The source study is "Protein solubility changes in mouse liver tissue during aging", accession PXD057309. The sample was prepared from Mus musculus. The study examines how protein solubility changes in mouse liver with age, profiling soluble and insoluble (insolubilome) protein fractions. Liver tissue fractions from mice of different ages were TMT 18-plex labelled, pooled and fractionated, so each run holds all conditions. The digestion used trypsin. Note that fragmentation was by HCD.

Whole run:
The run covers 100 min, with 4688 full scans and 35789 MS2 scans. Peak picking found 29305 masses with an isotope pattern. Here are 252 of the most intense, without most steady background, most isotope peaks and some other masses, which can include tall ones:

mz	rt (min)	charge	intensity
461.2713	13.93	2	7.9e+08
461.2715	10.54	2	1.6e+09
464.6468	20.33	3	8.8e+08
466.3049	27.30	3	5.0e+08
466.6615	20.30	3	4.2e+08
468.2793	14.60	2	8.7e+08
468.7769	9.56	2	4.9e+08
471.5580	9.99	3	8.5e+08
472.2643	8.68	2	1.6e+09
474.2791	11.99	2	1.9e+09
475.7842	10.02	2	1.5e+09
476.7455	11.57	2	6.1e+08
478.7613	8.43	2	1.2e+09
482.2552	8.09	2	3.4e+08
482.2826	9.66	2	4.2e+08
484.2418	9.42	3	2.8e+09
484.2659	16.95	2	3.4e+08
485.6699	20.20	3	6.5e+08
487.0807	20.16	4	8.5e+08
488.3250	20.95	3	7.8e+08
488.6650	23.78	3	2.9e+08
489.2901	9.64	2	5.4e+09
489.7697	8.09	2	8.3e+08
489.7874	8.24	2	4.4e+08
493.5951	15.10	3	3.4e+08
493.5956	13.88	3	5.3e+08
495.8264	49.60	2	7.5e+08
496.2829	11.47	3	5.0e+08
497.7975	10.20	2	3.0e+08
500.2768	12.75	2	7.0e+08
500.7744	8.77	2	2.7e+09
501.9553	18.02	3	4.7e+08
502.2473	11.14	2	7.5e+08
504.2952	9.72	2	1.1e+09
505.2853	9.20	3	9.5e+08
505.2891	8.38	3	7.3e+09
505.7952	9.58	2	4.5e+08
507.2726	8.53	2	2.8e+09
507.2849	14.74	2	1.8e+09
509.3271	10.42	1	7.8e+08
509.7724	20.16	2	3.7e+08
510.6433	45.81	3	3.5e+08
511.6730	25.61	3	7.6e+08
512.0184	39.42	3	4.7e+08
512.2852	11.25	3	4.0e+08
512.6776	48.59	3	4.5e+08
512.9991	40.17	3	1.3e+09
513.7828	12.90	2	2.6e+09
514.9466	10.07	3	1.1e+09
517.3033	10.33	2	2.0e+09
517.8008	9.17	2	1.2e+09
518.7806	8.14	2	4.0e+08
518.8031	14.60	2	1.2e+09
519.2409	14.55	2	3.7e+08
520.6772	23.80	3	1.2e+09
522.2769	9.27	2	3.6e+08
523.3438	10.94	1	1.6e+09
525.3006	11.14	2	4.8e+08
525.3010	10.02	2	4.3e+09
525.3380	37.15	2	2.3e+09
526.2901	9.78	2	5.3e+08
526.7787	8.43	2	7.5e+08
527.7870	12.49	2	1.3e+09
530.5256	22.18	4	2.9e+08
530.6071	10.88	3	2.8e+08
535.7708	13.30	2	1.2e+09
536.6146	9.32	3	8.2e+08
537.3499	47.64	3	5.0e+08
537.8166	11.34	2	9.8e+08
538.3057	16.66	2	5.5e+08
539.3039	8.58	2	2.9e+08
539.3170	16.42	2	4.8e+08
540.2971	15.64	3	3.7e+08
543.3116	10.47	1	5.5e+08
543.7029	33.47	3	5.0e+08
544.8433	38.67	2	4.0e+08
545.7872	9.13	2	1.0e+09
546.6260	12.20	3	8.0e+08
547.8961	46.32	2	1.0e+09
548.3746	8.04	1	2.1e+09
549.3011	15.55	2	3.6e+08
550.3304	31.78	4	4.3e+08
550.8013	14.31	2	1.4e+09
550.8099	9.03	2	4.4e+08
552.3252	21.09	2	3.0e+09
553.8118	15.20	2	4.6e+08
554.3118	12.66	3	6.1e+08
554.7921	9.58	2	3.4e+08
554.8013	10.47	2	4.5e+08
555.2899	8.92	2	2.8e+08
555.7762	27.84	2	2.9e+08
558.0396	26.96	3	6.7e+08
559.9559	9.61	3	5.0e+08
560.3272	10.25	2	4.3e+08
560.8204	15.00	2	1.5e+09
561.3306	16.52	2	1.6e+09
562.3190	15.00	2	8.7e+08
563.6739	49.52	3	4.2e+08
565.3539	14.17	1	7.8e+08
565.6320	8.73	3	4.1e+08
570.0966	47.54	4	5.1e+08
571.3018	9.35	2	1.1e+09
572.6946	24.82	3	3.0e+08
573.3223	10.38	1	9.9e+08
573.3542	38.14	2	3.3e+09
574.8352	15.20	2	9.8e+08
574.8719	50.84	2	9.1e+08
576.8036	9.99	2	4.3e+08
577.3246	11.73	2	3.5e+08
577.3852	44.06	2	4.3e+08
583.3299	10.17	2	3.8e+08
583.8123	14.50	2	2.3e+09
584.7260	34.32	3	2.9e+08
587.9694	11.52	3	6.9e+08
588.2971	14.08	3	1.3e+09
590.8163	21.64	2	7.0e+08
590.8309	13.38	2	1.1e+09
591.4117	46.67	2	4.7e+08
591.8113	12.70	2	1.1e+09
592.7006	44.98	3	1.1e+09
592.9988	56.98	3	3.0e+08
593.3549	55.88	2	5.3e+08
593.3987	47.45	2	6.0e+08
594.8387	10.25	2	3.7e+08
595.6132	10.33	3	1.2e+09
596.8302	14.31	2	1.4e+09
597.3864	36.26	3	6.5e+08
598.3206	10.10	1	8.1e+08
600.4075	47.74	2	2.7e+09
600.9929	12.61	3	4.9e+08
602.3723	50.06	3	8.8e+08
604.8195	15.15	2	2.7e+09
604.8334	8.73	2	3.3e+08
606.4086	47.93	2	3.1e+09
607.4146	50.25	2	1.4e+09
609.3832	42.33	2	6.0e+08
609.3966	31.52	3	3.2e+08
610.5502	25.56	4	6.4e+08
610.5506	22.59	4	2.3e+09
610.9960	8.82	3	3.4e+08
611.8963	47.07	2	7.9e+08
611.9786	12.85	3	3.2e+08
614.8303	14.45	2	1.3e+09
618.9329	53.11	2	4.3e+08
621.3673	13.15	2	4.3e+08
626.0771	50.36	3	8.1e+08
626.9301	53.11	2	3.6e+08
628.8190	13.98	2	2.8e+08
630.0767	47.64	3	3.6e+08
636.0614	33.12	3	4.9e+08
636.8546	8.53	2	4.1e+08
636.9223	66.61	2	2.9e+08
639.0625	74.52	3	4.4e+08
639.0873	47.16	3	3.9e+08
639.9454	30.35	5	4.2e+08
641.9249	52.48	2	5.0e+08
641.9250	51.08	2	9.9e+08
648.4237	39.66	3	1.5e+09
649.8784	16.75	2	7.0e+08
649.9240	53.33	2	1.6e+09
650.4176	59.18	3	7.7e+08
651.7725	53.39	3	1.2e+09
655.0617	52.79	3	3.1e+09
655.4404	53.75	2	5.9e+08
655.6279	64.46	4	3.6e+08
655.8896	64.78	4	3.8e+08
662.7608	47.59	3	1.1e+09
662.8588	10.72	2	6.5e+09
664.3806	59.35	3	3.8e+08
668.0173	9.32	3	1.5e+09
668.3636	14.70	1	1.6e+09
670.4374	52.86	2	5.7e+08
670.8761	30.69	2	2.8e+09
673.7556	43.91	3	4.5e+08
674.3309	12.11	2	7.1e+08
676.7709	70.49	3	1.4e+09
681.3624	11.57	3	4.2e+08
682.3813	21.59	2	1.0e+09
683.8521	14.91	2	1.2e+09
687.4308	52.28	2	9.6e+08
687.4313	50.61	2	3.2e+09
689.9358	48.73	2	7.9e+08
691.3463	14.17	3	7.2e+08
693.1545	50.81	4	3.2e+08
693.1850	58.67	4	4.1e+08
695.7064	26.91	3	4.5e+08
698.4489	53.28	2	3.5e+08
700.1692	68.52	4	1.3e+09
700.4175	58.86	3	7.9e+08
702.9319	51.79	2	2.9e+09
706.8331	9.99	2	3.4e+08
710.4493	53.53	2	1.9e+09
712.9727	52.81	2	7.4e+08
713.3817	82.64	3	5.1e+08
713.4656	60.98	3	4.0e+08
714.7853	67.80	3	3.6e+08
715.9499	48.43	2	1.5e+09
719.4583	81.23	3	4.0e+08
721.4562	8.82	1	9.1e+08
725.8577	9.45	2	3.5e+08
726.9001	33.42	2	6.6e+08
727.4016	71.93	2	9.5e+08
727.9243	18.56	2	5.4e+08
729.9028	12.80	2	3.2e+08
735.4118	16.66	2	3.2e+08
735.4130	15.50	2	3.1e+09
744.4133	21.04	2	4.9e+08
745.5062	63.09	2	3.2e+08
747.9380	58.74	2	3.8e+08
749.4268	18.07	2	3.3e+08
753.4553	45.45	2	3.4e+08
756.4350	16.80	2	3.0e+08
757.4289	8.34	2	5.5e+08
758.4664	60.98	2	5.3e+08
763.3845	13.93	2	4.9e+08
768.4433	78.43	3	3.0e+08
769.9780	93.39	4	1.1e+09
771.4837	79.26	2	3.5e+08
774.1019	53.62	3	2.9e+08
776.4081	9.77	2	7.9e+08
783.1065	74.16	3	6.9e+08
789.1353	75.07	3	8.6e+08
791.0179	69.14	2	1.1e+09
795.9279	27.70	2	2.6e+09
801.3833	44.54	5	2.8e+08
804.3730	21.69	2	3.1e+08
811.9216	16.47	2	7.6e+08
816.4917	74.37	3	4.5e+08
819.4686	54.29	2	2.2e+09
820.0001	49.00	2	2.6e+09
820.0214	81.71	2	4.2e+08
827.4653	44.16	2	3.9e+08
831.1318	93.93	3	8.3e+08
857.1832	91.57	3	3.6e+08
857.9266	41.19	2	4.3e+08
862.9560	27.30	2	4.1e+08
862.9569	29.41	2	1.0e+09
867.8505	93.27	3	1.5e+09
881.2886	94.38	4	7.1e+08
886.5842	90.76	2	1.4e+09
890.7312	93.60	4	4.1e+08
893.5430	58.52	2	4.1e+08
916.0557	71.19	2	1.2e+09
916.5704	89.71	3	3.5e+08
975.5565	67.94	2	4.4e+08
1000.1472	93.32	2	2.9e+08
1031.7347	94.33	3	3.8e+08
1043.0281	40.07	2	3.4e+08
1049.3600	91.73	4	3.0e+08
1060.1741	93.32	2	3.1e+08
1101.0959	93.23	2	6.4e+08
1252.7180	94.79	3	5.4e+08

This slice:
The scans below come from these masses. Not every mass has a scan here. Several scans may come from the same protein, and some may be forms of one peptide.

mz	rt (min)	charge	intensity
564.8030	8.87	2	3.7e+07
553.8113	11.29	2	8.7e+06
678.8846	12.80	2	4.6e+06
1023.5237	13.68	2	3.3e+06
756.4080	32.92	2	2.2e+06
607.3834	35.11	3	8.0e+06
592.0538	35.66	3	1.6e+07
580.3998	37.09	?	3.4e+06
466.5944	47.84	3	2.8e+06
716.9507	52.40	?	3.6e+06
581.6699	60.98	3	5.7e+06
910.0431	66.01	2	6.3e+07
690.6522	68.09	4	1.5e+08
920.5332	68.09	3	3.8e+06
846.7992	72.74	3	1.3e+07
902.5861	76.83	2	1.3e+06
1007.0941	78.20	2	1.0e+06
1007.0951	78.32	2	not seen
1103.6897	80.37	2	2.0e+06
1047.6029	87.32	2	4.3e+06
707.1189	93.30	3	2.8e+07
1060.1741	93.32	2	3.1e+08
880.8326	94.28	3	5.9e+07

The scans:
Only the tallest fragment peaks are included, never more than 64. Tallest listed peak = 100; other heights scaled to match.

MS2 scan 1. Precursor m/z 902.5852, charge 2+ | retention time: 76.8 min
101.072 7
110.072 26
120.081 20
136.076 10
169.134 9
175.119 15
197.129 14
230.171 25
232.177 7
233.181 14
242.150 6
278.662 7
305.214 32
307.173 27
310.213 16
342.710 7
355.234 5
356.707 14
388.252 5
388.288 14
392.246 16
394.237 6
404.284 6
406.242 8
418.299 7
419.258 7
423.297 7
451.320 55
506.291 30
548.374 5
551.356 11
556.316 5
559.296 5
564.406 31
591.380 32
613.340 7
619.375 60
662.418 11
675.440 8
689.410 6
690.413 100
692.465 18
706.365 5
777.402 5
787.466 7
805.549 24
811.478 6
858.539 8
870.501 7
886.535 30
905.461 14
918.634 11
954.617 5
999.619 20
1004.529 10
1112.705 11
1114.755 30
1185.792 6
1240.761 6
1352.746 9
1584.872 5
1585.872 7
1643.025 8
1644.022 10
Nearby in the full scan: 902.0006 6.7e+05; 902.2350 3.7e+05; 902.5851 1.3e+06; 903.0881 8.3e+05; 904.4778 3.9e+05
Peptide matches: {"[TMTpro]-SNLAPVILQLK[TMTpro]": "99%"}
Peak labels:
| m/z | ion |
|---|---|
| 690.413 | b4 |
| 619.375 | b3 |
| 451.320 | y1 |
| 305.214 | intact tag |
| 591.380 | a3 |
| 564.406 | y2 |
| 1114.755 | y7 |
| 886.535 | b6 |
| 506.291 | b2 |
| 805.549 | y4 |
| 999.619 | b7 |
| 692.465 | y3 |
| 392.246 | b1 |
| 310.213 | PVI internal |
| 197.129 | PV internal |
| 662.418 | a4 |
| 1112.705 | b8 |
| 918.634 | y5 |
| 551.356 | PVILQ internal |
| 169.134 | PV-CO internal |
| 858.539 | a6 |
| 675.440 | y3-NH3 |
| 787.466 | b5 |
| 101.072 | imm(Q) |
| 423.297 | PVIL internal |
| 1240.761 | b9 |
| 242.150 | LQ internal |
| 1185.792 | y8 |
| 355.234 | ILQ internal |

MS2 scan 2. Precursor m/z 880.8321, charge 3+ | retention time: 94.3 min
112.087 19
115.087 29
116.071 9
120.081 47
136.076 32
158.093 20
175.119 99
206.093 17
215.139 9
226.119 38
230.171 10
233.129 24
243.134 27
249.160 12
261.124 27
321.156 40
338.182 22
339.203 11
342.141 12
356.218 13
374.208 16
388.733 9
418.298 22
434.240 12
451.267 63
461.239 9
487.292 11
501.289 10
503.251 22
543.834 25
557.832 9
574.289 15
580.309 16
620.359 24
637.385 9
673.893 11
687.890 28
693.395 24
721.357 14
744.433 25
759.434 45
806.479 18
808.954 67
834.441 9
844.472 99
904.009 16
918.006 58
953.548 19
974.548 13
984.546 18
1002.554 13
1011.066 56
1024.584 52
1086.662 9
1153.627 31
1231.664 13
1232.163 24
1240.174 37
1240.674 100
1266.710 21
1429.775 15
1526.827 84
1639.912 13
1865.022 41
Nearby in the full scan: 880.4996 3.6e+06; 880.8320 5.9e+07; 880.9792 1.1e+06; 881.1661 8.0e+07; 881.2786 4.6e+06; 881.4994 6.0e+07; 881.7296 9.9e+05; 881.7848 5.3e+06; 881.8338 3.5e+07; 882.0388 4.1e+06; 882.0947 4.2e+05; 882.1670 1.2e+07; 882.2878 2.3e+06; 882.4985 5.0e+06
Peptide matches: {"[TMTpro]-LSDRPQLPYLEAFILEIYR": "99%"}
Peak labels:
| m/z | ion |
|---|---|
| 175.119 | y1 |
| 844.472 | b12^2 |
| 1526.827 | y12 |
| 808.954 | b11^2 |
| 451.267 | y3 |
| 918.006 | b13^2 |
| 1011.066 | y16^2 |
| 1024.584 | y8 |
| 120.081 | imm(F) |
| 759.434 | b4-NH3 |
| 1865.022 | y15 |
| 321.156 | y2-NH3 |
| 226.119 | PQ internal |
| 136.076 | imm(Y) |
| 1153.627 | y9 |
| 687.890 | b9^2 |
| 261.124 | PY internal |
| 243.134 | LE internal |
| 744.433 | b10^2 |
| 233.129 | PY-CO internal |
| 620.359 | b3 |
| 693.395 | y5 |
| 338.182 | y2 |
| 418.298 | b1 |
| 503.251 | PYLE internal |
| 1266.710 | y10 |
| 158.093 | y1-NH3 |
| 953.548 | y7 |
| 112.087 | imm(R-NH3) |
| 806.479 | y6 |
| 984.546 | b6-NH3 |
| 580.309 | y4 |
| 374.208 | LPY internal |
| 574.289 | PYLEA internal |
| 1429.775 | y11 |
| 721.357 | PYLEAF internal |
| 356.218 | ILE internal |
| 1002.554 | y16-NH3^2 |
| 974.548 | b14^2 |
| 1639.912 | y13 |
| 434.240 | y3-NH3 |
| 339.203 | PQL internal |
| 487.292 | LPYL internal |
| 501.289 | b6^2 |
| 215.139 | LE-CO internal |
| 461.239 | LEAF internal |
| 388.733 | b4^2 |
| 557.832 | b7^2 |

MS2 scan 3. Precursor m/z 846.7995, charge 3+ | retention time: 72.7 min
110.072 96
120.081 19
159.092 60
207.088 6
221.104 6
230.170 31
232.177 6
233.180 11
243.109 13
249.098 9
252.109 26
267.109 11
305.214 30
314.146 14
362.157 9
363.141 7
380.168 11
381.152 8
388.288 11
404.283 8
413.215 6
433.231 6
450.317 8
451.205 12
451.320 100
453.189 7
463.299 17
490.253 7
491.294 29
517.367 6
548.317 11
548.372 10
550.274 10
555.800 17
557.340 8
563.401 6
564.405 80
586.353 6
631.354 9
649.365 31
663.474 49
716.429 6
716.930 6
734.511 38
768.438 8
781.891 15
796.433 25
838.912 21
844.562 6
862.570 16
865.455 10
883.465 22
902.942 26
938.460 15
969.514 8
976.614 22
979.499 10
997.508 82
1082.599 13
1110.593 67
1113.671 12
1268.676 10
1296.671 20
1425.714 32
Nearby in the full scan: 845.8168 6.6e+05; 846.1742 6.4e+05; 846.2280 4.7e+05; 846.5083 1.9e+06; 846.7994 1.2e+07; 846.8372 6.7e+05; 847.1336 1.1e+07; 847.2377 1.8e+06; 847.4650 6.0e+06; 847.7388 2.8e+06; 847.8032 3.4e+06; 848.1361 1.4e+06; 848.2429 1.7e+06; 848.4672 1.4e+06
Peptide matches: {"[TMTpro]-WGTFSNLWEHNQAVIK[TMTpro]": "99%"}
Peak labels:
| m/z | ion |
|---|---|
| 451.320 | y1 |
| 110.072 | imm(H) |
| 997.508 | b6 |
| 564.405 | y2 |
| 1110.593 | b7 |
| 159.092 | imm(W) |
| 663.474 | y3 |
| 734.511 | y4 |
| 1425.714 | b9 |
| 649.365 | b3 |
| 305.214 | intact tag |
| 491.294 | b1 |
| 252.109 | HN internal |
| 902.942 | b12^2 |
| 796.433 | b4 |
| 883.465 | b5 |
| 976.614 | y6 |
| 838.912 | b11^2 |
| 1296.671 | b8 |
| 120.081 | imm(F) |
| 463.299 | a1 |
| 862.570 | y5 |
| 781.891 | b10^2 |
| 938.460 | b13^2 |
| 314.146 | NQA internal |
| 243.109 | NQ internal |
| 1082.599 | a7 |
| 451.205 | HNQA internal |
| 1113.671 | y7 |
| 548.317 | b2 |
| 267.109 | EH internal |
| 380.168 | HNQ internal |
| 1268.676 | a8 |
| 865.455 | b5-H2O |
| 979.499 | b6-H2O |
| 249.098 | EH-H2O internal |
| 631.354 | b3-H2O |
| 557.340 | y7^2 |
| 381.152 | EHN internal |
| 969.514 | a6 |
| 768.438 | a4 |
| 453.189 | WEH internal |
| 363.141 | EHN-H2O internal |
| 413.215 | NQAV internal |

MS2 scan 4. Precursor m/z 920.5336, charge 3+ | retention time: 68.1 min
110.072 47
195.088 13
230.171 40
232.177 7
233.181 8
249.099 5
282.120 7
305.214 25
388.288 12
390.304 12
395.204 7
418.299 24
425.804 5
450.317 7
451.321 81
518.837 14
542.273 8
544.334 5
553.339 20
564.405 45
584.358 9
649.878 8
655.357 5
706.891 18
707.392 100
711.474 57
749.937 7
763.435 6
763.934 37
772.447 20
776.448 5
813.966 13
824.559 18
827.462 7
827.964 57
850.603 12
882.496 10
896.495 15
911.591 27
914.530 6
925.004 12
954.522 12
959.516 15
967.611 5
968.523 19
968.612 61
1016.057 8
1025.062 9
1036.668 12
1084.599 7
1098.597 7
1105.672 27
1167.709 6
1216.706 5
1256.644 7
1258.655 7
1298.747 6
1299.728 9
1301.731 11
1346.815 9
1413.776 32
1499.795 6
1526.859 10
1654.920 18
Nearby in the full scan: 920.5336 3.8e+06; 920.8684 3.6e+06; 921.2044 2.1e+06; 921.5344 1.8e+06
Peptide matches: {"[TMTpro]-LK[TMTpro]GEMMDLQHGSLFLK[TMTpro]": "99%"}
Peak labels:
| m/z | ion |
|---|---|
| 707.392 | b7^2 |
| 451.321 | y1 |
| 968.612 | y6 |
| 711.474 | y3 |
| 827.964 | b9^2 |
| 110.072 | imm(H) |
| 564.405 | y2 |
| 763.934 | b8^2 |
| 1413.776 | b7 |
| 911.591 | y5 |
| 1105.672 | y7 |
| 305.214 | intact tag |
| 418.299 | b1 |
| 553.339 | y7^2 |
| 968.523 | b12^2 |
| 824.559 | y4 |
| 1654.920 | b9 |
| 896.495 | b10^2 |
| 959.516 | b12-H2O^2 |
| 518.837 | b4^2 |
| 195.088 | HG internal |
| 925.004 | b11^2 |
| 390.304 | a1 |
| 1036.668 | b4 |
| 850.603 | b2 |
| 1526.859 | b8 |
| 1346.815 | y9 |
| 584.358 | b5^2 |
| 1025.062 | b13^2 |
| 649.878 | b6^2 |
| 1016.057 | b13-H2O^2 |
| 282.120 | HGS internal |
| 1098.597 | b14^2 |
| 395.204 | HGSL internal |
| 1167.709 | b5 |
| 914.530 | precursor-H2O^3 |
| 1298.747 | b6 |
| 425.804 | b2^2 |
| 544.334 | y7-H2O^2 |
| 1216.706 | y8-NH3 |

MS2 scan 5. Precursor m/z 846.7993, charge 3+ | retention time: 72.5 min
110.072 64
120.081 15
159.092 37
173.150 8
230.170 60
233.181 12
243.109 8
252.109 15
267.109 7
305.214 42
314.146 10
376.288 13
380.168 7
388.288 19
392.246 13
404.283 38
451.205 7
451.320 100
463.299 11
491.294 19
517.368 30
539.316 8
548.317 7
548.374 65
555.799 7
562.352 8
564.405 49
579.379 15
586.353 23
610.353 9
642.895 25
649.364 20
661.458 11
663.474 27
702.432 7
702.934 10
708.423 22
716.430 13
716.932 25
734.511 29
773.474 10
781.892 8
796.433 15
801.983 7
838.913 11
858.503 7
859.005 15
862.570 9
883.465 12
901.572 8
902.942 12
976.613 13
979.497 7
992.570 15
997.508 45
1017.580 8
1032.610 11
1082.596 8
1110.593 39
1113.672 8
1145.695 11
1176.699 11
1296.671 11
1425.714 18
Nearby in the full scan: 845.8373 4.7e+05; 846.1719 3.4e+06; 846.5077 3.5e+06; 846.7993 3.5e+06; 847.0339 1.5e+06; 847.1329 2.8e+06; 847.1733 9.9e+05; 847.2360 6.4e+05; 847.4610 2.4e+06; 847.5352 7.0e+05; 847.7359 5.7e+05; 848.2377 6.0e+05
The same precursor as scan 3 and at about the same time. Shared peaks include scan 3's b12^2, y1, y2, y3, y4, y5, y6 and y7.
Peptide matches: {"[TMTpro]-WGTFSNLWEHNQAVIK[TMTpro]": "99%"}
Peak labels:
| m/z | ion |
|---|---|
| 451.320 | y1 |
| 110.072 | imm(H) |
| 564.405 | y2 |
| 997.508 | b6 |
| 305.214 | intact tag |
| 1110.593 | b7 |
| 159.092 | imm(W) |
| 734.511 | y4 |
| 663.474 | y3 |
| 649.364 | b3 |
| 491.294 | b1 |
| 1425.714 | b9 |
| 120.081 | imm(F) |
| 252.109 | HN internal |
| 796.433 | b4 |
| 976.613 | y6 |
| 883.465 | b5 |
| 902.942 | b12^2 |
| 838.913 | b11^2 |
| 463.299 | a1 |
| 1296.671 | b8 |
| 314.146 | NQA internal |
| 862.570 | y5 |
| 781.892 | b10^2 |
| 243.109 | NQ internal |
| 1113.672 | y7 |
| 1082.596 | a7 |
| 267.109 | EH internal |
| 380.168 | HNQ internal |
| 548.317 | b2 |
| 979.497 | b6-H2O |
| 451.205 | HNQA internal |
Likely interfering peptide: [TMTpro]-VLPSSLMLPK[TMTpro]/2 at m/z 847.04, with b2 517.368, y2 548.374, y3 661.458, b6 901.572, b7 1032.610, b8 1145.695, y8 1176.699

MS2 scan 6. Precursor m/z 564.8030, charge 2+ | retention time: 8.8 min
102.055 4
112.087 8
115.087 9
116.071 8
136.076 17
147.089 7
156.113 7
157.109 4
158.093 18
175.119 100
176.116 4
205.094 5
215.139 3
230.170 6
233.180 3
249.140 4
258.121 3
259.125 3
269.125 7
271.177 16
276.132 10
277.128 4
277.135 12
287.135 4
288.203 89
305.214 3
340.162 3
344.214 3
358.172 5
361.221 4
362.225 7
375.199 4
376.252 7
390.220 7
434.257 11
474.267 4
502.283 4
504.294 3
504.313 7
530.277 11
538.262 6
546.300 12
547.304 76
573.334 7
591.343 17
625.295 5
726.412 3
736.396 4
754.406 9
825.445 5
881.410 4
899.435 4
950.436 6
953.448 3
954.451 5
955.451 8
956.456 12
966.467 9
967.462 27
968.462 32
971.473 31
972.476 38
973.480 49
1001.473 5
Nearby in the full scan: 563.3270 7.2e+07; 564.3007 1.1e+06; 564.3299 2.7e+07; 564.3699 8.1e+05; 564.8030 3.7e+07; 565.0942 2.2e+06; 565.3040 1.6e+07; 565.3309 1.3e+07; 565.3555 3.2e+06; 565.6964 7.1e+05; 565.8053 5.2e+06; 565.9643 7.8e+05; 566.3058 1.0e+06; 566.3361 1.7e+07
Peptide matches: {"[TMTpro]-AQSYAER": "99%"}
Peak labels:
| m/z | ion |
|---|---|
| 175.119 | y1 |
| 158.093 | y1-NH3 |
| 136.076 | imm(Y) |
| 591.343 | b3 |
| 754.406 | b4 |
| 112.087 | imm(R-NH3) |
| 504.313 | b2 |
| 376.252 | b1 |
| 573.334 | b3-H2O |
| 538.262 | y4 |
| 825.445 | b5 |
| 625.295 | y5 |
| 358.172 | y3-NH3 |
| 157.109 | y1-H2O |
| 287.135 | y2-NH3 |
| 375.199 | y3 |
| 102.055 | imm(E) |
| 736.396 | b4-H2O |
| 305.214 | intact tag |
| 726.412 | a4 |

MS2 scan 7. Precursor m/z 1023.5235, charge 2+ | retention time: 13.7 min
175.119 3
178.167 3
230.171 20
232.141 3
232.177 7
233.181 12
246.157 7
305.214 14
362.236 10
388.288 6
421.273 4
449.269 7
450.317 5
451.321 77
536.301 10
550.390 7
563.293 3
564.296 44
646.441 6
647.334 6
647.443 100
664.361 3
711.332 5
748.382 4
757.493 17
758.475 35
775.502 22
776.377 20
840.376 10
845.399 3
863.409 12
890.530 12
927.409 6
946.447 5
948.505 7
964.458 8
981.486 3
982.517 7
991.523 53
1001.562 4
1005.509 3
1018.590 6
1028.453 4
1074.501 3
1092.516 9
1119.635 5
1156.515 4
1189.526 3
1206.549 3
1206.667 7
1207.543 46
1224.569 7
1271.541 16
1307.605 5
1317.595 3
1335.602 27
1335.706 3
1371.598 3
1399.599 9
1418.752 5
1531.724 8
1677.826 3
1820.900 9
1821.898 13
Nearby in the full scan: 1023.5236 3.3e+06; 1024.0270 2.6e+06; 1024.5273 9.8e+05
Peptide matches: {"[TMTpro]-GSDM[Oxidation]ESTQDQPVK[TMTpro]": "99%"}
Peak labels:
| m/z | ion |
|---|---|
| 647.443 | y3 |
| 451.321 | y1 |
| 991.523 | precursor-CH4SO^2 |
| 1207.543 | b9-CH4SO |
| 564.296 | b3 |
| 758.475 | y4-NH3 |
| 1335.602 | b10-CH4SO |
| 775.502 | y4 |
| 776.377 | b5-CH4SO |
| 757.493 | y4-H2O |
| 1271.541 | b9 |
| 305.214 | intact tag |
| 863.409 | b6-CH4SO |
| 890.530 | y5 |
| 536.301 | a3 |
| 840.376 | b5 |
| 362.236 | b1 |
| 1399.599 | b10 |
| 1092.516 | b8-CH4SO |
| 964.458 | b7-CH4SO |
| 1531.724 | b12-CH4SO |
| 550.390 | y2 |
| 449.269 | b2 |
| 1206.667 | y8 |
| 1018.590 | y6 |
| 647.334 | b4-CH4SO |
| 927.409 | b6 |
| 1119.635 | y7 |
| 711.332 | b4 |
| 1418.752 | y10-CH4SO |
| 1001.562 | y6-NH3 |
| 1028.453 | b7 |
| 1156.515 | b8 |
| 421.273 | a2 |
| 1371.598 | a10 |
| 1335.706 | y9 |

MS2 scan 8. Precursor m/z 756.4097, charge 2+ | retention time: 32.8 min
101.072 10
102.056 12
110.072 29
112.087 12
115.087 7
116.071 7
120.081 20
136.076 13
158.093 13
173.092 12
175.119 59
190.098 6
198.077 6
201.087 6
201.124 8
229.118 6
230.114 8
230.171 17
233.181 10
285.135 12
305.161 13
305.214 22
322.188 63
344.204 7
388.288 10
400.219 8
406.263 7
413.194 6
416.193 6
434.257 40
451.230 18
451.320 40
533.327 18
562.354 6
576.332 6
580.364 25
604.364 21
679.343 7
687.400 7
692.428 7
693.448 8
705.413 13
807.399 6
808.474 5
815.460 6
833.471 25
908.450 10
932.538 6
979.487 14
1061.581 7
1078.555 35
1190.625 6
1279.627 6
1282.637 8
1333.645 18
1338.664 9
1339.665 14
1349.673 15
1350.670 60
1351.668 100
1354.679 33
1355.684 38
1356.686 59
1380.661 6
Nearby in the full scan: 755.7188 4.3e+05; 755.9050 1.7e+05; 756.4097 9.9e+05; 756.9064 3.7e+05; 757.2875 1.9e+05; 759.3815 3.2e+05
Peptide matches: {"[TMTpro]-EVATQVEEFR": "99%"}
Peak labels:
| m/z | ion |
|---|---|
| 322.188 | y2 |
| 175.119 | y1 |
| 434.257 | b1 |
| 1078.555 | y9 |
| 833.471 | b5 |
| 305.214 | intact tag |
| 604.364 | b3 |
| 120.081 | imm(F) |
| 451.230 | y3 |
| 533.327 | b2 |
| 979.487 | y8 |
| 705.413 | b4 |
| 305.161 | y2-NH3 |
| 158.093 | y1-NH3 |
| 102.056 | imm(E) |
| 112.087 | imm(R-NH3) |
| 908.450 | y7 |
| 101.072 | imm(Q) |
| 400.219 | VATQ internal |
| 687.400 | b4-H2O |
| 1061.581 | b7 |
| 406.263 | a1 |
| 679.343 | y5 |
| 932.538 | b6 |
| 807.399 | y6 |
| 815.460 | b5-H2O |
| 1190.625 | b8 |

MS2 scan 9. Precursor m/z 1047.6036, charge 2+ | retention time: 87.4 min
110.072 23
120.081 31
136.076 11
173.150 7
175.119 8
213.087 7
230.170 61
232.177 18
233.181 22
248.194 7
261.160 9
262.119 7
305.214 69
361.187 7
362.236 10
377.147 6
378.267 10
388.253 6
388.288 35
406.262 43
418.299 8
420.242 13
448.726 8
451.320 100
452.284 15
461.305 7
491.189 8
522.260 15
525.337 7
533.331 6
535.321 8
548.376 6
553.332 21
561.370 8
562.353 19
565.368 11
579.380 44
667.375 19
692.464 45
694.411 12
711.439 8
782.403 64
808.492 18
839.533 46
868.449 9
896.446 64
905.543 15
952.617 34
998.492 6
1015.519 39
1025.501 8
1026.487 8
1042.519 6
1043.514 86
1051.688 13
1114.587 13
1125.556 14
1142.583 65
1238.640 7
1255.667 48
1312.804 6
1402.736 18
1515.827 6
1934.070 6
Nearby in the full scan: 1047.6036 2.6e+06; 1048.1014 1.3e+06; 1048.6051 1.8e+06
Peptide matches: {"[TMTpro]-TFNDNFVLFLQK[TMTpro]": "99%"}
Peak labels:
| m/z | ion |
|---|---|
| 451.320 | y1 |
| 1043.514 | b6 |
| 305.214 | intact tag |
| 1142.583 | b7 |
| 782.403 | b4 |
| 896.446 | b5 |
| 1255.667 | b8 |
| 839.533 | y4 |
| 692.464 | y3 |
| 579.380 | y2 |
| 406.262 | b1 |
| 1015.519 | a6 |
| 952.617 | y5 |
| 120.081 | imm(F) |
| 553.332 | b2 |
| 562.353 | y2-NH3 |
| 667.375 | b3 |
| 1402.736 | b9 |
| 1125.556 | b7-NH3 |
| 1114.587 | a7 |
| 1051.688 | y6 |
| 378.267 | a1 |
| 261.160 | LF internal |
| 868.449 | a5 |
| 1026.487 | b6-NH3 |
| 561.370 | y2-H2O |
| 491.189 | FNDN internal |
| 535.321 | b2-H2O |
| 1025.501 | b6-H2O |
| 262.119 | FN internal |
| 525.337 | a2 |
| 1238.640 | b8-NH3 |
| 361.187 | NFV internal |
| 377.147 | FND internal |
| 1515.827 | b10 |
| 1312.804 | y8 |

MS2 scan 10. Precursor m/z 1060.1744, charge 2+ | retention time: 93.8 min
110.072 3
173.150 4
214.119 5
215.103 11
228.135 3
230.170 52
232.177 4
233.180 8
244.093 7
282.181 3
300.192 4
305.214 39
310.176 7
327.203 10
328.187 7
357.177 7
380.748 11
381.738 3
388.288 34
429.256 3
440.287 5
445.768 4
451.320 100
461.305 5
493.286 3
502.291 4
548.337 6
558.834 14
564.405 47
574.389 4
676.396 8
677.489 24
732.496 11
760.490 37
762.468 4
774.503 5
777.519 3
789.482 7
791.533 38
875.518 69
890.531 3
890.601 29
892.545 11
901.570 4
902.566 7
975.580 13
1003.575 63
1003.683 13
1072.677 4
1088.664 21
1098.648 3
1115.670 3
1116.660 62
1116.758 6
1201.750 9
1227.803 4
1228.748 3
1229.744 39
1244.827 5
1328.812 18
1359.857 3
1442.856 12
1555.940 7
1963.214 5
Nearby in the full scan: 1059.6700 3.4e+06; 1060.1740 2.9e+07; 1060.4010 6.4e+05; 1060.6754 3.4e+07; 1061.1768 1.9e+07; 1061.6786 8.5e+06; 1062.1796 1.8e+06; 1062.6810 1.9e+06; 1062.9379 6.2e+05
Peptide matches: {"[Acetyl]-ATLK[TMTpro]DQLIVNLLK[TMTpro]": "99%"}
Peak labels:
| m/z | ion |
|---|---|
| 451.320 | y1 |
| 875.518 | b5 |
| 1003.575 | b6 |
| 1116.660 | b7 |
| 564.405 | y2 |
| 305.214 | intact tag |
| 1229.744 | b8 |
| 791.533 | y4 |
| 760.490 | b4 |
| 890.601 | y5 |
| 677.489 | y3 |
| 1088.664 | a7 |
| 1328.812 | b9 |
| 558.834 | b7^2 |
| 975.580 | a6 |
| 1003.683 | y6 |
| 1442.856 | b10 |
| 732.496 | a4 |
| 215.103 | b2 |
| 327.203 | IVN internal |
| 1201.750 | a8 |
| 676.396 | K[TMTpro]DQ internal |
| 310.176 | b3-H2O |
| 357.177 | DQL internal |
| 328.187 | b3 |
| 789.482 | LK[TMTpro]DQ internal |
| 244.093 | DQ internal |
| 1555.940 | b11 |
| 548.337 | K[TMTpro]D internal |
| 440.287 | LIVN internal |
| 214.119 | VN internal |
| 774.503 | y4-NH3 |
| 1244.827 | y8 |
| 762.468 | TLK[TMTpro]D internal |
| 1227.803 | y8-NH3 |
| 502.291 | b6^2 |
| 300.192 | a3 |
| 1359.857 | y9 |
| 493.286 | b6-H2O^2 |
| 1098.648 | b7-H2O |
| 228.135 | NL internal |

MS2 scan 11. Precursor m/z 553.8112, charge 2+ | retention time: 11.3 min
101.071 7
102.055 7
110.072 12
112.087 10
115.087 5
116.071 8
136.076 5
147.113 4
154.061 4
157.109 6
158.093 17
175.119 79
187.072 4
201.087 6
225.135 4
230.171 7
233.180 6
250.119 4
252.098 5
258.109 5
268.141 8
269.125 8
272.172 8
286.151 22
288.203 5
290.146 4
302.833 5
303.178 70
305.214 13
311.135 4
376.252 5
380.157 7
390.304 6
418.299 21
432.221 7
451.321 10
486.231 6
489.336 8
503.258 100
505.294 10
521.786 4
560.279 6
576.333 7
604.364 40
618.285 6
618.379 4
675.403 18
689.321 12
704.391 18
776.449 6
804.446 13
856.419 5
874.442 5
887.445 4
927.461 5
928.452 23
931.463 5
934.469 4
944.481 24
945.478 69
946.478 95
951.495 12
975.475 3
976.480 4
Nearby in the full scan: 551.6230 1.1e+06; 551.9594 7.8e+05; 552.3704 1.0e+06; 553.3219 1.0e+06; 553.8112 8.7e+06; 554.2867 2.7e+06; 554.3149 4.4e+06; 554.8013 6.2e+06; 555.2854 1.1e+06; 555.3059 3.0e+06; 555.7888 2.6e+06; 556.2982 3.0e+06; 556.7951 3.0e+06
Peptide matches: {"[TMTpro]-ALDAEQR": "60%", "[TMTpro]-ALDEAQR": "10%", "none of these": "30%"}
Peak labels (top candidate):
| m/z | ion |
|---|---|
| 503.258 | y4 |
| 175.119 | y1 |
| 303.178 | y2 |
| 604.364 | b3 |
| 286.151 | y2-NH3 |
| 675.403 | b4 |
| 158.093 | y1-NH3 |
| 804.446 | b5 |
| 305.214 | intact tag |
| 112.087 | imm(R-NH3) |
| 489.336 | b2 |
| 101.071 | imm(Q) |
| 432.221 | y3 |
| 102.055 | imm(E) |
| 618.285 | y5 |
| 157.109 | y1-H2O |
| 486.231 | y4-NH3 |
| 201.087 | AE internal |
| 776.449 | a5 |
| 258.109 | EQ internal |
| 376.252 | b1 |
| 187.072 | DA internal |

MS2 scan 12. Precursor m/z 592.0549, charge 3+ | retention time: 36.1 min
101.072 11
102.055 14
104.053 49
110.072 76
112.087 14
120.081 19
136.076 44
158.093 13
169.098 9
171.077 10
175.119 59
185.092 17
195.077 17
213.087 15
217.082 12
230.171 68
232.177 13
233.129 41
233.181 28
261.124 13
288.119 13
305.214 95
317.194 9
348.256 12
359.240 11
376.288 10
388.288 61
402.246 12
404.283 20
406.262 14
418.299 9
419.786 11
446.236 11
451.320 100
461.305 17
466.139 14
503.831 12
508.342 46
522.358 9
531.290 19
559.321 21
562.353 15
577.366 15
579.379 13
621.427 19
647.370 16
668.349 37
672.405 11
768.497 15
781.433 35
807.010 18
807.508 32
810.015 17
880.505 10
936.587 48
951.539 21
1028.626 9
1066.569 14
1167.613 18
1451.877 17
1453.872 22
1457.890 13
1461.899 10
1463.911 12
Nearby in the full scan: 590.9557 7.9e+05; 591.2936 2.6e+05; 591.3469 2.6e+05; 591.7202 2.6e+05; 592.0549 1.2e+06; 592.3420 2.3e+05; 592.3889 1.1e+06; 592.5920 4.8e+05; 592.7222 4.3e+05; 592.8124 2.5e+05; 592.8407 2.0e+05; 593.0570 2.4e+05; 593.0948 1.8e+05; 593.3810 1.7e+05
Peptide matches: {"[TMTpro]-TK[TMTpro]PAFIGK[TMTpro]": "99%"}
Peak labels:
| m/z | ion |
|---|---|
| 451.320 | y1 |
| 305.214 | intact tag |
| 936.587 | y6 |
| 508.342 | y2 |
| 120.081 | imm(F) |
| 621.427 | y3 |
| 577.366 | b5^2 |
| 768.497 | y4 |
| 406.262 | b1 |
| 503.831 | b4^2 |
| 419.786 | b2^2 |

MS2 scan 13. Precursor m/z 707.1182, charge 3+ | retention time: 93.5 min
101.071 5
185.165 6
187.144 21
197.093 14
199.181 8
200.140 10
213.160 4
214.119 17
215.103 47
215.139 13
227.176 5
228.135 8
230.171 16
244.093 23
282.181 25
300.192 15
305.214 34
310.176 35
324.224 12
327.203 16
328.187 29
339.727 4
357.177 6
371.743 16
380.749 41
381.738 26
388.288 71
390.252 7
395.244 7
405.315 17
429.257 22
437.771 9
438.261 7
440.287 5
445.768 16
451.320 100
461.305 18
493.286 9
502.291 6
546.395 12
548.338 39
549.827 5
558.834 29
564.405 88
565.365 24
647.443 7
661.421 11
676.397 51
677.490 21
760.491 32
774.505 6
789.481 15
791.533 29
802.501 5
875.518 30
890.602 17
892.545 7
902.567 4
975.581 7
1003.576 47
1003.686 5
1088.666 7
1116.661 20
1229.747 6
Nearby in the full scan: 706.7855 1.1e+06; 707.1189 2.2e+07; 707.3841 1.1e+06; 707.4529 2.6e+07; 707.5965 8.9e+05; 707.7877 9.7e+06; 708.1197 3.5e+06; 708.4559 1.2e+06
Same neutral mass as scan 10, at another charge and at about the same time. The peaks in common include scan 10's b7^2, b8, y1, y2, y3, y4, y5 and y6.
Peptide matches: {"[Acetyl]-ATLK[TMTpro]DQLIVNLLK[TMTpro]": "99%"}
Peak labels:
| m/z | ion |
|---|---|
| 451.320 | y1 |
| 564.405 | y2 |
| 676.397 | K[TMTpro]DQ internal |
| 1003.576 | b6 |
| 215.103 | b2 |
| 380.749 | b4^2 |
| 548.338 | K[TMTpro]D internal |
| 310.176 | b3-H2O |
| 305.214 | intact tag |
| 760.491 | b4 |
| 875.518 | b5 |
| 791.533 | y4 |
| 328.187 | b3 |
| 558.834 | b7^2 |
| 244.093 | DQ internal |
| 429.257 | b5-H2O^2 |
| 187.144 | TL-CO internal |
| 677.490 | y3 |
| 1116.661 | b7 |
| 214.119 | VN internal |
| 890.602 | y5 |
| 371.743 | b4-H2O^2 |
| 327.203 | IVN internal |
| 789.481 | LK[TMTpro]DQ internal |
| 300.192 | a3 |
| 197.093 | b2-H2O |
| 215.139 | TL internal |
| 546.395 | y2-H2O |
| 661.421 | LK[TMTpro]D internal |
| 200.140 | NL-CO internal |
| 493.286 | b6-H2O^2 |
| 228.135 | NL internal |
| 199.181 | LI-CO internal |
| 438.261 | b5^2 |
| 1088.666 | a7 |
| 975.581 | a6 |
| 647.443 | TLK[TMTpro] internal |
| 502.291 | b6^2 |
| 185.165 | IV-CO internal |
| 357.177 | DQL internal |
| 1229.747 | b8 |
| 774.505 | y4-NH3 |
| 101.071 | imm(Q) |
| 1003.686 | y6 |
| 549.827 | b7-H2O^2 |
| 227.176 | LI internal |
| 440.287 | LIVN internal |
| 213.160 | IV internal |

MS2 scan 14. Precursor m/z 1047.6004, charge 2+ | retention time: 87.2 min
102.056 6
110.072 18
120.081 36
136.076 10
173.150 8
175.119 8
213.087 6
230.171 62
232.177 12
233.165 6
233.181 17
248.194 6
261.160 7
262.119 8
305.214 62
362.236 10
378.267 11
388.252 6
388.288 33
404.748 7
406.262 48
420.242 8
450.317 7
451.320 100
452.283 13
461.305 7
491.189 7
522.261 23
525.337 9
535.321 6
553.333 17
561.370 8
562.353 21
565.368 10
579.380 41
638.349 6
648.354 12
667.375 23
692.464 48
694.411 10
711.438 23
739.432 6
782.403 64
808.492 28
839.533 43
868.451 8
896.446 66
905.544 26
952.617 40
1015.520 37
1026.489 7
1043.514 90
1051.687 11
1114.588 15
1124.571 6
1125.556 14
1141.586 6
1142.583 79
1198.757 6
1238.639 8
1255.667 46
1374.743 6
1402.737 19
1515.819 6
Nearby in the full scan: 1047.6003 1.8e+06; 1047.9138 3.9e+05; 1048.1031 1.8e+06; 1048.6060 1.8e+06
The same precursor as scan 9 and at about the same time. Shared peaks include that scan's b9, b10, y1, y2, y3, y4, y5 and y6.
Peptide matches: {"[TMTpro]-TFNDNFVLFLQK[TMTpro]": "99%"}
Peak labels:
| m/z | ion |
|---|---|
| 451.320 | y1 |
| 1043.514 | b6 |
| 1142.583 | b7 |
| 896.446 | b5 |
| 782.403 | b4 |
| 305.214 | intact tag |
| 406.262 | b1 |
| 692.464 | y3 |
| 1255.667 | b8 |
| 839.533 | y4 |
| 579.380 | y2 |
| 952.617 | y5 |
| 1015.520 | a6 |
| 120.081 | imm(F) |
| 667.375 | b3 |
| 562.353 | y2-NH3 |
| 1402.737 | b9 |
| 553.333 | b2 |
| 1114.588 | a7 |
| 1125.556 | b7-NH3 |
| 378.267 | a1 |
| 1051.687 | y6 |
| 525.337 | a2 |
| 561.370 | y2-H2O |
| 868.451 | a5 |
| 262.119 | FN internal |
| 1238.639 | b8-NH3 |
| 261.160 | LF internal |
| 491.189 | FNDN internal |
| 1026.489 | b6-NH3 |
| 535.321 | b2-H2O |
| 1198.757 | y7 |
| 1124.571 | b7-H2O |
| 233.165 | LF-CO internal |
| 1374.743 | a9 |
| 1515.819 | b10 |

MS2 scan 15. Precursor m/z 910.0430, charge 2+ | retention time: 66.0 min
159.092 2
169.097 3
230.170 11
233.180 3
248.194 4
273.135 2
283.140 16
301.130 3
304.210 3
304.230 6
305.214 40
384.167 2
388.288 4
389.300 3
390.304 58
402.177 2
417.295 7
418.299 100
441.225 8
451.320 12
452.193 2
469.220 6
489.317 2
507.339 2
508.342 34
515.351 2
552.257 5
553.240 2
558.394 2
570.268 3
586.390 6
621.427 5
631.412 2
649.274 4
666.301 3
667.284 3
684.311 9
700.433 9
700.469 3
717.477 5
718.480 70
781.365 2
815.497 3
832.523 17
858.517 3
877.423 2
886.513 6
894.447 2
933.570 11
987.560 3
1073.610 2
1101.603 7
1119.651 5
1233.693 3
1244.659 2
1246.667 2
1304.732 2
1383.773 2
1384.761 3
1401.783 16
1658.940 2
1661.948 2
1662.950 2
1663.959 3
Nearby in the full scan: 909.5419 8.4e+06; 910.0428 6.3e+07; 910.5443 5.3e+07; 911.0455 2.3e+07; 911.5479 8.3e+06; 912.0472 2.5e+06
Peptide matches: {"[TMTpro]-IPANWTNPLGK[TMTpro]": "99%"}
Peak labels:
| m/z | ion |
|---|---|
| 418.299 | b1 |
| 718.480 | y4 |
| 390.304 | a1 |
| 305.214 | intact tag |
| 508.342 | y2 |
| 832.523 | y5 |
| 1401.783 | y10 |
| 283.140 | PAN internal |
| 451.320 | y1 |
| 933.570 | y6 |
| 700.433 | b4 |
| 684.311 | PANWTN internal |
| 1101.603 | b7 |
| 586.390 | b3 |
| 469.220 | PANW internal |
| 886.513 | b5 |
| 1119.651 | y7 |
| 621.427 | y3 |
| 169.097 | PA internal |
| 1233.693 | y8 |
| 301.130 | NW internal |
| 858.517 | a5 |
| 987.560 | b6 |
| 700.469 | y4-H2O |
| 1384.761 | y10-NH3 |
| 570.268 | PANWT internal |
| 815.497 | y5-NH3 |
| 384.167 | NWT-H2O internal |
| 159.092 | imm(W) |
| 515.351 | b2 |
| 1383.773 | y10-H2O |
| 558.394 | a3 |
| 1304.732 | y9 |
| 273.135 | NW-CO internal |
| 1073.610 | a7 |
| 402.177 | NWT internal |

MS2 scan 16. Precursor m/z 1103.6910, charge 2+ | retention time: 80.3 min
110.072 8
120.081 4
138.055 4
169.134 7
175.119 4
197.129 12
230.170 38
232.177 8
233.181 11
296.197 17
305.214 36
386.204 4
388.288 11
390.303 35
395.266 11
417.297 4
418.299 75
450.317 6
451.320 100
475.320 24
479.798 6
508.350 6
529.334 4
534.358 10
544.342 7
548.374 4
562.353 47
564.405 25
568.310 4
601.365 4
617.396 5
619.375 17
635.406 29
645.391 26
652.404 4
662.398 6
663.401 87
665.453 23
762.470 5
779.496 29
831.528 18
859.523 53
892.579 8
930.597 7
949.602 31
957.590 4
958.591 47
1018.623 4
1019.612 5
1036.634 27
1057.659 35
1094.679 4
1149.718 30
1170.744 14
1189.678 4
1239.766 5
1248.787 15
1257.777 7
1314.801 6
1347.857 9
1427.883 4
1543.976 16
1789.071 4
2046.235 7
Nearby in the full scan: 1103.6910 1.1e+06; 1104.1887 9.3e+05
Peptide matches: {"[TMTpro]-IGSTPVVVLSGLNTIK[TMTpro]": "99%"}
Peak labels:
| m/z | ion |
|---|---|
| 451.320 | y1 |
| 663.401 | b4 |
| 418.299 | b1 |
| 859.523 | b6 |
| 958.591 | b7 |
| 562.353 | b3 |
| 305.214 | intact tag |
| 390.303 | a1 |
| 1057.659 | b8 |
| 949.602 | y6 |
| 1149.718 | y8 |
| 635.406 | a4 |
| 779.496 | y4 |
| 1036.634 | y7 |
| 645.391 | b4-H2O |
| 564.405 | y2 |
| 475.320 | b2 |
| 665.453 | y3 |
| 831.528 | a6 |
| 296.197 | PVV internal |
| 1543.976 | y12 |
| 1248.787 | y9 |
| 1170.744 | b9 |
| 197.129 | PV internal |
| 395.266 | PVVV internal |
| 534.358 | a3 |
| 1347.857 | y10 |
| 892.579 | y5 |
| 1257.777 | b10 |
| 930.597 | a7 |
| 169.134 | PV-CO internal |
| 544.342 | b3-H2O |
| 508.350 | PVVVL internal |
| 1314.801 | b11 |
| 1239.766 | b10-H2O |
| 1019.612 | y7-NH3 |
| 762.470 | y4-NH3 |
| 1427.883 | b12 |
| 386.204 | GLNT internal |
| 1094.679 | precursor-H2O^2 |
| 1018.623 | y7-H2O |
| 1789.071 | y15 |

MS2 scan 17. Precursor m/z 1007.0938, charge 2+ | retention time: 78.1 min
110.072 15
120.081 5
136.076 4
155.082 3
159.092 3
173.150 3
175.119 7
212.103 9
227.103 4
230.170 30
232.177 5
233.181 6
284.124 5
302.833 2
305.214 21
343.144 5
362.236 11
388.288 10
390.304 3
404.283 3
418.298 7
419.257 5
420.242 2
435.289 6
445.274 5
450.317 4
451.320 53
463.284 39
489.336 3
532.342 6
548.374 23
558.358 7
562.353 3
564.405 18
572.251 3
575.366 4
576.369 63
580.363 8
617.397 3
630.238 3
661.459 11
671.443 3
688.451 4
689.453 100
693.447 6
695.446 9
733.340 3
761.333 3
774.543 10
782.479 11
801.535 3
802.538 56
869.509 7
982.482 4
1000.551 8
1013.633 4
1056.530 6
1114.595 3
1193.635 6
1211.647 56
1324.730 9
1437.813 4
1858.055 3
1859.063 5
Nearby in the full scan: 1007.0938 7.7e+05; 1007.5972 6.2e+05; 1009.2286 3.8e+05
Peptide matches: {"[TMTpro]-GTILLPNMSSMLK[TMTpro]": "50%", "[TMTpro]-GTILIPNMSSMLK[TMTpro]": "50%"}
Peak labels (top candidate):
| m/z | ion |
|---|---|
| 689.453 | b4 |
| 576.369 | b3 |
| 802.538 | b5 |
| 1211.647 | y8 |
| 451.320 | y1 |
| 463.284 | b2 |
| 548.374 | a3 |
| 305.214 | intact tag |
| 564.405 | y2 |
| 782.479 | y4 |
| 362.236 | b1 |
| 661.459 | a4 |
| 774.543 | a5 |
| 695.446 | y3 |
| 1324.730 | y9 |
| 212.103 | PN internal |
| 1000.551 | y6 |
| 558.358 | b3-H2O |
| 869.509 | y5 |
| 1193.635 | y8-H2O |
| 435.289 | a2 |
| 445.274 | b2-H2O |
| 343.144 | PNM internal |
| 1013.633 | b7 |
| 1437.813 | y10 |
| 1114.595 | y7 |
| 671.443 | b4-H2O |

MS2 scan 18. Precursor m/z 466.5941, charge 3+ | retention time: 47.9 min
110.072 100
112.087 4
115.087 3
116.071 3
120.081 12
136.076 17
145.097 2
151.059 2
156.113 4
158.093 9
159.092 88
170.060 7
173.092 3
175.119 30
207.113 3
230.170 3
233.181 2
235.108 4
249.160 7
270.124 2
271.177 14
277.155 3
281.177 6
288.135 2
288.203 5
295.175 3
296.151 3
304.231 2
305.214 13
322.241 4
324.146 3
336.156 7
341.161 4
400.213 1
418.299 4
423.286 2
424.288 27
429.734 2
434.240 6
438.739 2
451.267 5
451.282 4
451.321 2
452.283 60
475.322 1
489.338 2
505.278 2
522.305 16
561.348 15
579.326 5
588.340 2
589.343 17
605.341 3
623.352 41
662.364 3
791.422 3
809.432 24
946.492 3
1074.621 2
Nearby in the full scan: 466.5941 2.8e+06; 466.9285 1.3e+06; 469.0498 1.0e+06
Peptide matches: {"[TMTpro]-FHWTAYLR": "99%"}
Peak labels:
| m/z | ion |
|---|---|
| 110.072 | imm(H) |
| 159.092 | imm(W) |
| 452.283 | b1 |
| 623.352 | y5 |
| 175.119 | y1 |
| 424.288 | a1 |
| 809.432 | y6 |
| 136.076 | imm(Y) |
| 589.343 | b2 |
| 522.305 | y4 |
| 561.348 | a2 |
| 271.177 | y2-NH3 |
| 305.214 | intact tag |
| 120.081 | imm(F) |
| 158.093 | y1-NH3 |
| 336.156 | TAY internal |
| 249.160 | YL-CO internal |
| 434.240 | y3-NH3 |
| 451.267 | y3 |
| 288.203 | y2 |
| 235.108 | AY internal |
| 112.087 | imm(R-NH3) |
| 277.155 | YL internal |
| 295.175 | b2^2 |
| 946.492 | y7 |
| 173.092 | TA internal |
| 207.113 | AY-CO internal |
| 791.422 | y6-H2O |
| 296.151 | HW-CO internal |
| 324.146 | HW internal |
| 605.341 | y5-H2O |
| 505.278 | y4-NH3 |
| 145.097 | TA-CO internal |
| 429.734 | b4-H2O^2 |
| 438.739 | b4^2 |
| 270.124 | WT-H2O internal |
| 288.135 | WT internal |

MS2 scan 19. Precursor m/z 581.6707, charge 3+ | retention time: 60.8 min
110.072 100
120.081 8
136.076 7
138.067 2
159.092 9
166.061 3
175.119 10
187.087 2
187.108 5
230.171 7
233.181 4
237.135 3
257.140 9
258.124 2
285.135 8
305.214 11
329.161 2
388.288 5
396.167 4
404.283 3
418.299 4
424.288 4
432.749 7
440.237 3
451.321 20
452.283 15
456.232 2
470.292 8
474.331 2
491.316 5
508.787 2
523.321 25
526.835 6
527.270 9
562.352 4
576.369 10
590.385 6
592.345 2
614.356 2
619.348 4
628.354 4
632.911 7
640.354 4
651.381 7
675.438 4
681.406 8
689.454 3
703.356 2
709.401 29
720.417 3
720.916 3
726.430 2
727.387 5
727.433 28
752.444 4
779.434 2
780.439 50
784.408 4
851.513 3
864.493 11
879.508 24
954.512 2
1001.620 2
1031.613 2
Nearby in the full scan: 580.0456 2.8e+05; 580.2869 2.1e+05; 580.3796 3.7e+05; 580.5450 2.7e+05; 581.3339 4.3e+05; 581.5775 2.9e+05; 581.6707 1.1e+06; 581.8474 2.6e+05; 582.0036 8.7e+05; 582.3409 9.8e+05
Peptide matches: {"[TMTpro]-FAWAVHFEK[TMTpro]": "99%"}
Peak labels:
| m/z | ion |
|---|---|
| 110.072 | imm(H) |
| 780.439 | b4 |
| 709.401 | b3 |
| 727.433 | y3 |
| 523.321 | b2 |
| 879.508 | b5 |
| 451.321 | y1 |
| 452.283 | b1 |
| 305.214 | intact tag |
| 864.493 | y4 |
| 159.092 | imm(W) |
| 257.140 | HF-CO internal |
| 285.135 | HF internal |
| 681.406 | a3 |
| 120.081 | imm(F) |
| 432.749 | y4^2 |
| 752.444 | a4 |
| 424.288 | a1 |
| 562.352 | y2-H2O |
| 851.513 | a5 |
| 237.135 | VH internal |
| 258.124 | AW internal |
| 508.787 | b6^2 |
| 329.161 | AWA internal |

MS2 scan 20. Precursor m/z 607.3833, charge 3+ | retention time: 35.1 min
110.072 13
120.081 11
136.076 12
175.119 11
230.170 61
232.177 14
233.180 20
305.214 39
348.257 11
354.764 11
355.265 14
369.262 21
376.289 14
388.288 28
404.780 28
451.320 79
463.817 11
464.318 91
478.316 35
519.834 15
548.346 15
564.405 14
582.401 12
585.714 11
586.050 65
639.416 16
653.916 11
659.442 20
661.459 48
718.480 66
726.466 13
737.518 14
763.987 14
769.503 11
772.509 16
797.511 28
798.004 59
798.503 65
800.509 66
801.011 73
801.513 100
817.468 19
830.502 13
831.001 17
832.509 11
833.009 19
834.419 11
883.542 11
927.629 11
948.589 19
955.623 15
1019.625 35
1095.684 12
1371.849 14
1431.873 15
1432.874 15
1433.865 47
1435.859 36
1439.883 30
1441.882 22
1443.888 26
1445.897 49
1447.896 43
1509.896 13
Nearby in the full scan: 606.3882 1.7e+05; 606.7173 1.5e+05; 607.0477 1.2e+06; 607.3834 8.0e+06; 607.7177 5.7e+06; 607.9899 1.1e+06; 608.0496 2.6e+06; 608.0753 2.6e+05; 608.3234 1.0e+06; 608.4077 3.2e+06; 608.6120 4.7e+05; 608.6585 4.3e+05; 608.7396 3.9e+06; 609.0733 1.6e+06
Peptide matches: {"[TMTpro]-K[TMTpro]AFM[Oxidation]GPLK[TMTpro]": "99%"}
Peak labels:
| m/z | ion |
|---|---|
| 801.513 | y5-CH4SO |
| 451.320 | y1 |
| 718.480 | y4 |
| 586.050 | precursor-CH4SO^3 |
| 661.459 | y3 |
| 305.214 | intact tag |
| 1019.625 | y7-CH4SO |
| 478.316 | b3^2 |
| 404.780 | b2^2 |
| 369.262 | b1^2 |
| 948.589 | y6-CH4SO |
| 955.623 | b3 |
| 564.405 | y2 |
| 737.518 | b1 |
| 1095.684 | b5-CH4SO |
| 120.081 | imm(F) |
| 927.629 | a3 |

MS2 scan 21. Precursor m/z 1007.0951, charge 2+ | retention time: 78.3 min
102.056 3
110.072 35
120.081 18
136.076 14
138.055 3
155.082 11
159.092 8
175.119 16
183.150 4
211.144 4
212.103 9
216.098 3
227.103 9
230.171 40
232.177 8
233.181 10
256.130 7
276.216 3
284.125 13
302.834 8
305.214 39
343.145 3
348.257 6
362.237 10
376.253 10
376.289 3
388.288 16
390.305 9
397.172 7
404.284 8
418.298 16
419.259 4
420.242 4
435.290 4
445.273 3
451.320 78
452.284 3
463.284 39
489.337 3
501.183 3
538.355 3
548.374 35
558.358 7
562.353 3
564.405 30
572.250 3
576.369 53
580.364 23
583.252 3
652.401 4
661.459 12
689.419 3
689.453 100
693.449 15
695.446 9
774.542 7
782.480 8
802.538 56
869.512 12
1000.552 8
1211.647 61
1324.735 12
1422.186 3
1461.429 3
Peptide matches: {"[TMTpro]-GTILLPNMSSMLK[TMTpro]": "50%", "[TMTpro]-GTILIPNMSSMLK[TMTpro]": "50%"}
Peak labels (top candidate):
| m/z | ion |
|---|---|
| 689.453 | b4 |
| 451.320 | y1 |
| 1211.647 | y8 |
| 802.538 | b5 |
| 576.369 | b3 |
| 305.214 | intact tag |
| 463.284 | b2 |
| 548.374 | a3 |
| 564.405 | y2 |
| 869.512 | y5 |
| 1324.735 | y9 |
| 661.459 | a4 |
| 362.237 | b1 |
| 212.103 | PN internal |
| 695.446 | y3 |
| 782.480 | y4 |
| 1000.552 | y6 |
| 774.542 | a5 |
| 558.358 | b3-H2O |
| 211.144 | LP internal |
| 183.150 | LP-CO internal |
| 435.290 | a2 |
| 445.273 | b2-H2O |
| 343.145 | PNM internal |

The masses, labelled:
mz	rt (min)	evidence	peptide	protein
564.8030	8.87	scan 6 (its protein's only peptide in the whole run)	[TMTpro]-AQSYAER	Prpsap1 (rests on one peptide)
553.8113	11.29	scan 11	[TMTpro]-ALDAEQR (uncertain)	-
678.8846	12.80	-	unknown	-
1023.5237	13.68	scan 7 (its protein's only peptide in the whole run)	[TMTpro]-GSDM[Oxidation]ESTQDQPVK[TMTpro]	Nmt1 (rests on one peptide)
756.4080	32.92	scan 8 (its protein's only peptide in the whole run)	[TMTpro]-EVATQVEEFR	Polrmt (rests on one peptide)
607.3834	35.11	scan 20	[TMTpro]-K[TMTpro]AFM[Oxidation]GPLK[TMTpro]	Rpl3
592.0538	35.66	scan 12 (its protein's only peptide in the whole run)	[TMTpro]-TK[TMTpro]PAFIGK[TMTpro]	Ptprd (rests on one peptide)
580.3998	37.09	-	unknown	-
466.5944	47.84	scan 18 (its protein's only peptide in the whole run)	[TMTpro]-FHWTAYLR	Usp3 (rests on one peptide)
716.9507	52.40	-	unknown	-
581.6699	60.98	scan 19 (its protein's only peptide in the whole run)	[TMTpro]-FAWAVHFEK[TMTpro]	Lsg1 (rests on one peptide)
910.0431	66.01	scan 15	[TMTpro]-IPANWTNPLGK[TMTpro]	Tpp2
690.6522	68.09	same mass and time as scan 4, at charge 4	[TMTpro]-LK[TMTpro]GEMMDLQHGSLFLK[TMTpro]	Ldha
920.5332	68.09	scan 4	[TMTpro]-LK[TMTpro]GEMMDLQHGSLFLK[TMTpro]	Ldha
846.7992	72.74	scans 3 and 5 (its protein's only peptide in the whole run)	[TMTpro]-WGTFSNLWEHNQAVIK[TMTpro]	Ece1 (rests on one peptide)
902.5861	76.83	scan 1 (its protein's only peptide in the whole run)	[TMTpro]-SNLAPVILQLK[TMTpro]	Dhx35 (rests on one peptide)
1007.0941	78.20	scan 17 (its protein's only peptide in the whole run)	[TMTpro]-GTILLPNMSSMLK[TMTpro] (I or L uncertain)	Cyp2d9 (rests on one peptide)
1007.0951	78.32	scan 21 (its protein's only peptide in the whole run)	[TMTpro]-GTILLPNMSSMLK[TMTpro] (I or L uncertain)	Cyp2d9 (rests on one peptide)
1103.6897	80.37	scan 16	[TMTpro]-IGSTPVVVLSGLNTIK[TMTpro]	Cyp1a2 (or a close relative)
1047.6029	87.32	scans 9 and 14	[TMTpro]-TFNDNFVLFLQK[TMTpro]	Cyp1a2
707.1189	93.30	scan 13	[Acetyl]-ATLK[TMTpro]DQLIVNLLK[TMTpro]	Ldha
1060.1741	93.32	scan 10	[Acetyl]-ATLK[TMTpro]DQLIVNLLK[TMTpro]	Ldha
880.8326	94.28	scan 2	[TMTpro]-LSDRPQLPYLEAFILEIYR	Cyp1a2

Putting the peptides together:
- Scans 2, 9, 14 and 16: 3 peptides of Cytochrome P450 1A2 (Cyp1a2, P00186). These scans cover residues 79-94, 254-265 and 357-375 of its 513 residues. 1 of the peptides could also come from a close relative.
- Scans 4, 10 and 13: 2 peptides of L-lactate dehydrogenase A chain (Ldha, P06151). These scans cover residues 2-14 and 58-73 of its 332 residues.